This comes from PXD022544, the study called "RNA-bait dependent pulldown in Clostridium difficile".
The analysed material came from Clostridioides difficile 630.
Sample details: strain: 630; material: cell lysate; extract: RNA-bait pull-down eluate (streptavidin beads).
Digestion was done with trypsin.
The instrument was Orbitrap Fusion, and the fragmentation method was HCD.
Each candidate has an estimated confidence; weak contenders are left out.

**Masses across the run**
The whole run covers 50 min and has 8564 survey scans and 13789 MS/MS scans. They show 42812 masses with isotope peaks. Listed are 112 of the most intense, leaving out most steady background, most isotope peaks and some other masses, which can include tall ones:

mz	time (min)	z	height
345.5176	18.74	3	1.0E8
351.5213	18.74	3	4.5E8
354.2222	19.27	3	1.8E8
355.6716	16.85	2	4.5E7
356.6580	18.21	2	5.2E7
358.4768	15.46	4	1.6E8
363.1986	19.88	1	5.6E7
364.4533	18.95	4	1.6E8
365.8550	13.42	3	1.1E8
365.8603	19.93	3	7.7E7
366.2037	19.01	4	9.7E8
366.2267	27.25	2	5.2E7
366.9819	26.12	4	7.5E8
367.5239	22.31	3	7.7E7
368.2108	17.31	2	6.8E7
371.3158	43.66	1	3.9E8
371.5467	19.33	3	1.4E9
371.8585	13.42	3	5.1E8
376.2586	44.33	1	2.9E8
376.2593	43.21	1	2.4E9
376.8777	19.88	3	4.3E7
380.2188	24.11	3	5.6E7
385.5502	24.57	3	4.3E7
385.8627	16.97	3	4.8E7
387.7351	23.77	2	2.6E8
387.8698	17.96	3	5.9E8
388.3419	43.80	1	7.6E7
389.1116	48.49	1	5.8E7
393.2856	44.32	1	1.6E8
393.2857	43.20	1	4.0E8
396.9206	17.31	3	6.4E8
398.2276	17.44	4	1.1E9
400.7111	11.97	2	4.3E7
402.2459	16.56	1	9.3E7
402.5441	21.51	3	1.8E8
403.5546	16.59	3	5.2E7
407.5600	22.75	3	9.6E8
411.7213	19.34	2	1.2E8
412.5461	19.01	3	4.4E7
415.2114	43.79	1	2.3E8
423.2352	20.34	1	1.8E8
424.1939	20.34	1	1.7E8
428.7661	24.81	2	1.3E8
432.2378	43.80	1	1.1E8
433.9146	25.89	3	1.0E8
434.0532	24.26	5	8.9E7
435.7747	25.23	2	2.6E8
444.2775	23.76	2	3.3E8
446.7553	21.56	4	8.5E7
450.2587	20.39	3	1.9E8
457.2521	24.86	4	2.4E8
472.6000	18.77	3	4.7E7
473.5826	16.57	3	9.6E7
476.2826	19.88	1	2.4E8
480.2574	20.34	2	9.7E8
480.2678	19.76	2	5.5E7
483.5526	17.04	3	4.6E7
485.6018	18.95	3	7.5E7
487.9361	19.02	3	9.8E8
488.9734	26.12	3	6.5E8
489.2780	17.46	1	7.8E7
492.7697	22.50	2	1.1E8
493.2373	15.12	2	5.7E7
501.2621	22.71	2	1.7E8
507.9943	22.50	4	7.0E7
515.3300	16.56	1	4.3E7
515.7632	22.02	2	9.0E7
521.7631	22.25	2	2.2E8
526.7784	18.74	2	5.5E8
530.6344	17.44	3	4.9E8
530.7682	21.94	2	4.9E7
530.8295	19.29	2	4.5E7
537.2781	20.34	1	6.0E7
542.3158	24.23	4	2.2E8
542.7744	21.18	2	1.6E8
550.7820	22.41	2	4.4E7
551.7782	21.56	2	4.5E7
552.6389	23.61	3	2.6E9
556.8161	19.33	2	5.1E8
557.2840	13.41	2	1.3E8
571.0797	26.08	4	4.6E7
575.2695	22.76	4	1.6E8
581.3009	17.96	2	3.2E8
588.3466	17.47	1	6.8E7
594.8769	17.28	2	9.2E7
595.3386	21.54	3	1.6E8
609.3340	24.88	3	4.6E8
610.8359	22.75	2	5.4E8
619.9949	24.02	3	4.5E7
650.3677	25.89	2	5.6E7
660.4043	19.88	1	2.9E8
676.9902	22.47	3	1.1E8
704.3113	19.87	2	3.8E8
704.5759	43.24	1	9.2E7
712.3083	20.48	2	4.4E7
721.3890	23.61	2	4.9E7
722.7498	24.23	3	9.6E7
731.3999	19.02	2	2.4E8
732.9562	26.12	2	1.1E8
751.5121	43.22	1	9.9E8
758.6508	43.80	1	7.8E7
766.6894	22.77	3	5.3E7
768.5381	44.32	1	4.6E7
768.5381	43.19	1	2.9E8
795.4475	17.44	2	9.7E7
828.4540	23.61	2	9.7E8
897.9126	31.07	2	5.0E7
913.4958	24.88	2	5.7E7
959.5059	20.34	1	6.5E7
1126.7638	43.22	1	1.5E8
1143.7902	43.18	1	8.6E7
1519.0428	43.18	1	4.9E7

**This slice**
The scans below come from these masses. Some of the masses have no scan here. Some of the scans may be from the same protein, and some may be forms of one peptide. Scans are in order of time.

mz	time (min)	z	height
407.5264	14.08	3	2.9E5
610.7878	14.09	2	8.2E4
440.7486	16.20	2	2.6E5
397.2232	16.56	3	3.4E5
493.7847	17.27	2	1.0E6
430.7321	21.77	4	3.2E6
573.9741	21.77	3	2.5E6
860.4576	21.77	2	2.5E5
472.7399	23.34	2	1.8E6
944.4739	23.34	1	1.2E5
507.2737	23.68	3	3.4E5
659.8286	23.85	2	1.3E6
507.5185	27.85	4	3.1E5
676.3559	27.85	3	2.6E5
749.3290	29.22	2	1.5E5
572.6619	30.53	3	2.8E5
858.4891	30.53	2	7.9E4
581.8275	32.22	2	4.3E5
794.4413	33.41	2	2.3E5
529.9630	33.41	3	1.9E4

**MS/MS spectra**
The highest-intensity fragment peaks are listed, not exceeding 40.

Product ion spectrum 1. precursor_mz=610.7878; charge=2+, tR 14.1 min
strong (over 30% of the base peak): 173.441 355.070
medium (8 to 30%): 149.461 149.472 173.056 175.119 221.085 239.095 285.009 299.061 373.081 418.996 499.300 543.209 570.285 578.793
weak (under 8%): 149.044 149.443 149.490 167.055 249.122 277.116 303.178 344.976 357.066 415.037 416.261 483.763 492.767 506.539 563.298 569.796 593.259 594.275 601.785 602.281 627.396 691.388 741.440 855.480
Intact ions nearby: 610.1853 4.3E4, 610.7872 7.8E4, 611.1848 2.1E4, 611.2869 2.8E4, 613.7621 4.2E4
Fragment assignments: 173.056 = b2, 175.119 = y1, 303.178 = y2, 416.261 = y3, 499.300 = y4-CH4SO, 563.298 = y4, 601.785 = precursor-H2O^2, 602.281 = precursor-NH3^2, 627.396 = y5-CH4SO, 691.388 = y5, 741.440 = y6-CH4SO, 855.480 = y7-CH4SO
Possible peptides:
1. GDENNKM[Oxidation]LQR (confidence 0.90)

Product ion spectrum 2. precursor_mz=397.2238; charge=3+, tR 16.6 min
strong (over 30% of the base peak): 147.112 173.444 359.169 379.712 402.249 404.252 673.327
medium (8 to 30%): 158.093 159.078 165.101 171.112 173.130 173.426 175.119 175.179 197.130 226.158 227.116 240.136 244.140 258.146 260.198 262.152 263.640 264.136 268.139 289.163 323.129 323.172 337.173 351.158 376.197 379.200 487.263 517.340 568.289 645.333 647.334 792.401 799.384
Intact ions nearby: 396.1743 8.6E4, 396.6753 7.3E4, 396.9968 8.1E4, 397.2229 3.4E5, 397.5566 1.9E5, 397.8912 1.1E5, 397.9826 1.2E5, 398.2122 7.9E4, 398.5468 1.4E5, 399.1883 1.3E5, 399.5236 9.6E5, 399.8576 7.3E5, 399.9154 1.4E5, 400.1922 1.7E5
Fragment assignments: 147.112 = y1, 227.116 = b2-NH3, 240.136 = IGS-H2O internal, 244.140 = b2, 258.146 = IGS internal, 260.198 = y2, 263.640 = b5-H2O^2, 264.136 = b5-NH3^2, 337.173 = b6^2, 359.169 = b3, 404.252 = y4, 487.263 = b4, 517.340 = y5, 645.333 = a6, 673.327 = b6
Possible peptides:
1. SRDKGEIGSIK (confidence 0.99)

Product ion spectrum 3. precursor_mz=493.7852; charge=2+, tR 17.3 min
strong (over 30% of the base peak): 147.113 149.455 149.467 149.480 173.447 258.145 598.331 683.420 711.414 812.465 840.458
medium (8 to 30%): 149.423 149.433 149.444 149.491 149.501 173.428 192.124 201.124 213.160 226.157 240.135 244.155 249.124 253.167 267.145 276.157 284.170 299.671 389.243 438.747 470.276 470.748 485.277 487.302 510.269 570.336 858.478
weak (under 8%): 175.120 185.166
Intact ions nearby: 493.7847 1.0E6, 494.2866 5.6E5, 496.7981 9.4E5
Fragment assignments: 147.113 = y1, 253.167 = b2-NH3, 258.145 = y2-H2O, 276.157 = y2, 299.671 = b5^2, 389.243 = y3, 470.276 = b4, 485.277 = precursor-NH3^2, 570.336 = a5, 598.331 = b5, 683.420 = a6, 711.414 = b6, 812.465 = a7, 840.458 = b7
Possible peptides:
1. IREAQLEK (confidence 0.90)

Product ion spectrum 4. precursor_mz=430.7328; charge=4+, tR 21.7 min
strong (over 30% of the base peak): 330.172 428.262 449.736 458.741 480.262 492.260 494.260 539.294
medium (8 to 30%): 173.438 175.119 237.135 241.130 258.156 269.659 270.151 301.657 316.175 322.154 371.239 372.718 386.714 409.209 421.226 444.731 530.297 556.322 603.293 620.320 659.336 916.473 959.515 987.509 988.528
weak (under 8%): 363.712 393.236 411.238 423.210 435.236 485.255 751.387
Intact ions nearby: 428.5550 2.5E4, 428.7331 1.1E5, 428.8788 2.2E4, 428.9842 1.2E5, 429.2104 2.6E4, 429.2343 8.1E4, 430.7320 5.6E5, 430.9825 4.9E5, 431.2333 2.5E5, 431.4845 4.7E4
Fragment assignments: 175.119 = y1, 237.135 = b2, 258.156 = y2-CH4SO, 322.154 = y2, 330.172 = b5^2, 371.239 = y3-CH4SO, 386.714 = b6^2, 393.236 = b3, 421.226 = b7-H2O^2, 423.210 = RHE internal, 428.262 = y4-CH4SO, 435.236 = y3, 449.736 = b8-H2O^2, 458.741 = b8^2, 485.255 = b9-H2O^2, 492.260 = y4, 494.260 = b9^2, 530.297 = b4, 556.322 = y5-CH4SO, 603.293 = y5-NH3, 620.320 = y5, 659.336 = b5, 916.473 = b8, 959.515 = a9, 987.509 = b9
Possible peptides:
1. VHRHELSGALQGLM[Oxidation]R (confidence 0.99)

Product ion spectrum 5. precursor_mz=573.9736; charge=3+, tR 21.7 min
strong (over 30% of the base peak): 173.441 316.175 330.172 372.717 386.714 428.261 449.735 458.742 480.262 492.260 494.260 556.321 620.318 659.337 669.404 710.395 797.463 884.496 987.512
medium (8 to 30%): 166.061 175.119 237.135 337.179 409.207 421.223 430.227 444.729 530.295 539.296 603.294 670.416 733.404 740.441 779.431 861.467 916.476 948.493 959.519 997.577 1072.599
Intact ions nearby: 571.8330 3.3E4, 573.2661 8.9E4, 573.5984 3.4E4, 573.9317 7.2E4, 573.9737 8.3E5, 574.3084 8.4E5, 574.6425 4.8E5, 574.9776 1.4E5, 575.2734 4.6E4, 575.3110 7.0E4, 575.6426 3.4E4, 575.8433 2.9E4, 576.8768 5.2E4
The same neutral mass as scan 4, at another charge and at about the same time. Shared peaks include scan 4's b6^2, b8, b8^2, b9, b9^2, y1, y4 and y5.
Fragment assignments: 175.119 = y1, 237.135 = b2, 330.172 = b5^2, 386.714 = b6^2, 421.223 = b7-H2O^2, 428.261 = y4-CH4SO, 430.227 = b7^2, 449.735 = b8-H2O^2, 458.742 = b8^2, 492.260 = y4, 494.260 = b9^2, 530.295 = b4, 556.321 = y5-CH4SO, 603.294 = y5-NH3, 620.318 = y5, 659.337 = b5, 669.404 = y6-CH4SO, 733.404 = y6, 740.441 = y7-CH4SO, 797.463 = y8-CH4SO, 861.467 = y8, 884.496 = y9-CH4SO, 916.476 = b8, 948.493 = y9, 959.519 = a9, 987.512 = b9, 997.577 = y10-CH4SO
Possible peptides:
1. VHRHELSGALQGLM[Oxidation]R (confidence 0.99)

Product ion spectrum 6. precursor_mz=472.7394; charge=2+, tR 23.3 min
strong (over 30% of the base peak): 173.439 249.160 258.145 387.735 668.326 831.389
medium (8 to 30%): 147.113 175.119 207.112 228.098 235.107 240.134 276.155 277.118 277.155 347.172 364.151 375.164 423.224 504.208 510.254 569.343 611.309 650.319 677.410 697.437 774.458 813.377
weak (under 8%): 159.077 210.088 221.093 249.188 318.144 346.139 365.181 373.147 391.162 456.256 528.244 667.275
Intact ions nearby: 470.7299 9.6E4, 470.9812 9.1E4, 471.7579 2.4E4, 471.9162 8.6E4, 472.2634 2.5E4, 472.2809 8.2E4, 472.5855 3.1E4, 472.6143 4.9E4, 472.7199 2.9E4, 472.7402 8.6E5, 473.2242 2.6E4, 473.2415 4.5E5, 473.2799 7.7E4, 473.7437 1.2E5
Fragment assignments: 147.113 = y1, 159.077 = GT internal, 207.112 = SF-CO internal, 221.093 = YG internal, 235.107 = SF internal, 249.160 = a2, 258.145 = y2-H2O, 276.155 = y2, 277.118 = FE internal, 277.155 = b2, 346.139 = SFE-H2O internal, 364.151 = SFE internal, 423.224 = y3, 510.254 = y4, 611.309 = y5, 650.319 = y6-H2O, 668.326 = y6, 813.377 = y7-H2O, 831.389 = y7
Possible peptides:
1. IYGTSFEK (confidence 0.99)

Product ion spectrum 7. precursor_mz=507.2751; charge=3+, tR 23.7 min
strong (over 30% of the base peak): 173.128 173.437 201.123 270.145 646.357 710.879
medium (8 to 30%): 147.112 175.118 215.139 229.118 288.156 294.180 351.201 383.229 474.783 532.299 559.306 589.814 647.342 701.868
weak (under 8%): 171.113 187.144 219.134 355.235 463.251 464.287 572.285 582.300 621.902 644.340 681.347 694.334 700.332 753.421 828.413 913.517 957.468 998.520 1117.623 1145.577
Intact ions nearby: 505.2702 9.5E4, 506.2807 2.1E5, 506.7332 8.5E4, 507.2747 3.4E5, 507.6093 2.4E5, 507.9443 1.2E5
Fragment assignments: 147.112 = y1, 171.113 = IG internal, 201.123 = a2, 229.118 = b2, 294.180 = y2, 351.201 = y3, 464.287 = y4, 474.783 = y8^2, 532.299 = y9^2, 589.814 = y10^2, 646.357 = y11^2, 701.868 = y12-H2O^2, 710.879 = y12^2
Possible peptides:
1. VELDDRAEKIGFK (confidence 0.99)

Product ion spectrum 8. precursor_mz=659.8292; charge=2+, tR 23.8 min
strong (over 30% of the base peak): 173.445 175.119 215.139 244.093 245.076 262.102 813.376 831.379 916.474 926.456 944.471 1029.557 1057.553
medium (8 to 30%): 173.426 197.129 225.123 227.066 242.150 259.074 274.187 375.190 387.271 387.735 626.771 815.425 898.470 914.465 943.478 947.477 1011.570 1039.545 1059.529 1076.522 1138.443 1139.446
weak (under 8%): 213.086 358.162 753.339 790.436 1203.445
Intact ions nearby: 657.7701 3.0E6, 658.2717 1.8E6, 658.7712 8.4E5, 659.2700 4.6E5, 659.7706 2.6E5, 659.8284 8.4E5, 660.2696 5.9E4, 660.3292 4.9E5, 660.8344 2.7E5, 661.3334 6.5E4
Fragment assignments: 215.139 = a2, 225.123 = b2-H2O, 242.150 = IQ internal, 244.093 = y2-H2O, 245.076 = y2-NH3, 262.102 = y2, 358.162 = y3-NH3, 375.190 = y3, 813.376 = b7-H2O, 831.379 = b7, 916.474 = a8, 926.456 = b8-H2O, 944.471 = b8, 947.477 = y8, 1029.557 = a9, 1039.545 = b9-H2O, 1057.553 = b9, 1076.522 = y9
Possible peptides:
1. EIESRESIIQD (confidence 0.99)

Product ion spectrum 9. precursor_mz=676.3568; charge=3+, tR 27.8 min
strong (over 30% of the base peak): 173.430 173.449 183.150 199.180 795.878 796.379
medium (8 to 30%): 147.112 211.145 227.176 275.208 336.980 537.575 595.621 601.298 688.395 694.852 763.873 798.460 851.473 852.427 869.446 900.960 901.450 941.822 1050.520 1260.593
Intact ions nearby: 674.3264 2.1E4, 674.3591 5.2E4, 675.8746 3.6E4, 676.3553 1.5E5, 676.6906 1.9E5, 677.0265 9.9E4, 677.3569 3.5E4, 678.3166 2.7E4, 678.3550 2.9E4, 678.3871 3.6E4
Fragment assignments: 147.112 = y1, 199.180 = a2, 227.176 = b2, 275.208 = y2, 688.395 = y6, 694.852 = y11^2, 795.878 = y13^2, 796.379 = y13^2 M+1, 851.473 = y7, 852.427 = y14^2, 900.960 = y15^2, 1260.593 = y10
Possible peptides:
1. ILPISDKFM[Oxidation]DYANEVKK (confidence 0.99)

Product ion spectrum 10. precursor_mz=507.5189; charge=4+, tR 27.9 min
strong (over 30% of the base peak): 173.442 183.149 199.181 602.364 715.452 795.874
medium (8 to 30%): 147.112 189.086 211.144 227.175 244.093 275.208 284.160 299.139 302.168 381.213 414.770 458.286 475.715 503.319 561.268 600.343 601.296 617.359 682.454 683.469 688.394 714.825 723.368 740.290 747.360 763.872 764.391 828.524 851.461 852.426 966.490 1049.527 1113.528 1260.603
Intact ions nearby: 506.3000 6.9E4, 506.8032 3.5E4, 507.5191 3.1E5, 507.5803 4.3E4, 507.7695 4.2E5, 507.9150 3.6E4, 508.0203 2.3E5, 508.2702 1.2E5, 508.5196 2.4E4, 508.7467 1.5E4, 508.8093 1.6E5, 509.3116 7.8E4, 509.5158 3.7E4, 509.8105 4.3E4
Same neutral mass as scan 9, at another charge and at about the same time. The peaks in common include that scan's b2, y1, y2, y6, y7, y10, y13^2 and y14^2.
Fragment assignments: 147.112 = y1, 199.181 = a2, 227.175 = b2, 275.208 = y2, 503.319 = y4, 600.343 = y5-NH3, 617.359 = y5, 688.394 = y6, 763.872 = y13-CH4SO^2, 795.874 = y13^2, 851.461 = y7, 852.426 = y14^2, 966.490 = y8, 1049.527 = y9-CH4SO, 1113.528 = y9, 1260.603 = y10
Possible peptides:
1. ILPISDKFM[Oxidation]DYANEVKK (confidence 0.99)

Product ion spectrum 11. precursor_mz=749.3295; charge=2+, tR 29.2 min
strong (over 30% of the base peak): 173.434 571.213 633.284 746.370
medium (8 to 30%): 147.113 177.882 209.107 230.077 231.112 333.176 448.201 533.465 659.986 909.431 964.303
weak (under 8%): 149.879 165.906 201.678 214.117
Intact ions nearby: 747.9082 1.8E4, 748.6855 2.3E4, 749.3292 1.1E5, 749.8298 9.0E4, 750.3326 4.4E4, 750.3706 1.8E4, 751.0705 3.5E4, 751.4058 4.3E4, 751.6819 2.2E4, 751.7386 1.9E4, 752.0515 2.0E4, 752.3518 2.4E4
Fragment assignments: 147.113 = y1, 230.077 = DN internal, 231.112 = a2, 333.176 = y3, 448.201 = y4, 571.213 = b5-H2O, 633.284 = y6, 746.370 = y7, 909.431 = y8
Possible peptides:
1. [Gln->pyro-Glu]-QFDNTYIGQDGEK (confidence 0.99)

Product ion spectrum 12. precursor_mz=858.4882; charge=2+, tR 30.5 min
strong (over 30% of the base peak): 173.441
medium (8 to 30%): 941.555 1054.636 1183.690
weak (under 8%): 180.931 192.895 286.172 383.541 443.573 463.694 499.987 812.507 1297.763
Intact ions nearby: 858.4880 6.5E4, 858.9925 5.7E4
Fragment assignments: 812.507 = y7, 941.555 = y8, 1054.636 = y9, 1183.690 = y10
Possible peptides:
1. KAGYIEIESPIILNR (confidence 0.90)

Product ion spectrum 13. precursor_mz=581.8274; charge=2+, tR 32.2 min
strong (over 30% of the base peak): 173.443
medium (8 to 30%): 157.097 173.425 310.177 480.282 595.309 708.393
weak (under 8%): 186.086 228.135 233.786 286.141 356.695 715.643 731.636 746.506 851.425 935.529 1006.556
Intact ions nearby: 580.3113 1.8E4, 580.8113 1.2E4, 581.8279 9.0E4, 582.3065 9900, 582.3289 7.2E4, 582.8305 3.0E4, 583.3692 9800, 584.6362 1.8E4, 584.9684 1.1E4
Fragment assignments: 157.097 = b2, 186.086 = AN internal, 228.135 = b3, 286.141 = IDG internal, 310.177 = y2, 480.282 = y4, 595.309 = y5, 708.393 = y6, 935.529 = y8, 1006.556 = y9
Possible peptides:
1. GVANLIDGIYK (confidence 0.99)

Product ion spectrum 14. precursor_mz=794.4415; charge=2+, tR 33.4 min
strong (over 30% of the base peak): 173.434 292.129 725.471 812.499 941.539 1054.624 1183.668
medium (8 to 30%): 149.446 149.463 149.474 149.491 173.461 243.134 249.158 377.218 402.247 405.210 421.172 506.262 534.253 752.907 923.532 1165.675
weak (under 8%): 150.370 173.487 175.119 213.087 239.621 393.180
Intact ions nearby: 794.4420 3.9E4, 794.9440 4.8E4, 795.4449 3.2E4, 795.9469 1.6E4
Relative to scan 12, the neutral mass is about 128.09 Da lighter. Recurring here: scan 12's y7, y8, y9 and y10.
Fragment assignments: 175.119 = y1, 243.134 = IE internal, 292.129 = b3, 377.218 = a4, 402.247 = y3, 405.210 = b4, 506.262 = a5, 534.253 = b5, 725.471 = y6, 812.499 = y7, 923.532 = y8-H2O, 941.539 = y8, 1054.624 = y9, 1165.675 = y10-H2O, 1183.668 = y10
Possible peptides:
1. AGYIEIESPIILNR (confidence 0.99)

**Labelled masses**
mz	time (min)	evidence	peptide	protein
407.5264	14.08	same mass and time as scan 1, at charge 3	GDENNKM[Oxidation]LQR	thrS
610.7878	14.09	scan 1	GDENNKM[Oxidation]LQR	thrS
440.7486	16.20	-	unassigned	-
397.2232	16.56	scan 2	SRDKGEIGSIK	thrS
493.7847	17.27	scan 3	IREAQLEK	thrS
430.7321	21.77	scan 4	VHRHELSGALQGLM[Oxidation]R	thrS
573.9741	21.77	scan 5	VHRHELSGALQGLM[Oxidation]R	thrS
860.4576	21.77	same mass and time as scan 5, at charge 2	VHRHELSGALQGLM[Oxidation]R	thrS
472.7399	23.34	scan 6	IYGTSFEK	thrS
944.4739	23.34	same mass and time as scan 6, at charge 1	IYGTSFEK	thrS
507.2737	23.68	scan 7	VELDDRAEKIGFK	thrS
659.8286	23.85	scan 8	EIESRESIIQD	thrS
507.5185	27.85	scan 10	ILPISDKFM[Oxidation]DYANEVKK	thrS
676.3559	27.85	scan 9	ILPISDKFM[Oxidation]DYANEVKK	thrS
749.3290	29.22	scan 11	[Gln->pyro-Glu]-QFDNTYIGQDGEK	thrS
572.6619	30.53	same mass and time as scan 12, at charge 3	KAGYIEIESPIILNR	thrS
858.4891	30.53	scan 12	KAGYIEIESPIILNR	thrS
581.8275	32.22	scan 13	GVANLIDGIYK	thrS
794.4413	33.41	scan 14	AGYIEIESPIILNR	thrS
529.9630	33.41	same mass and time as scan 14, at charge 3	AGYIEIESPIILNR	thrS

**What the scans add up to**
- Scans 1, 2, 3, 4, 5, 6, 7, 8, 9, 10, 11, 12, 13 and 14: 12 peptides of Threonine--tRNA ligase (thrS, Q189B8). These scans cover residues 207-224, 286-300, 360-374, 398-408, 490-502, 542-558, 567-587, 608-618 and 629-639 of its 639 residues.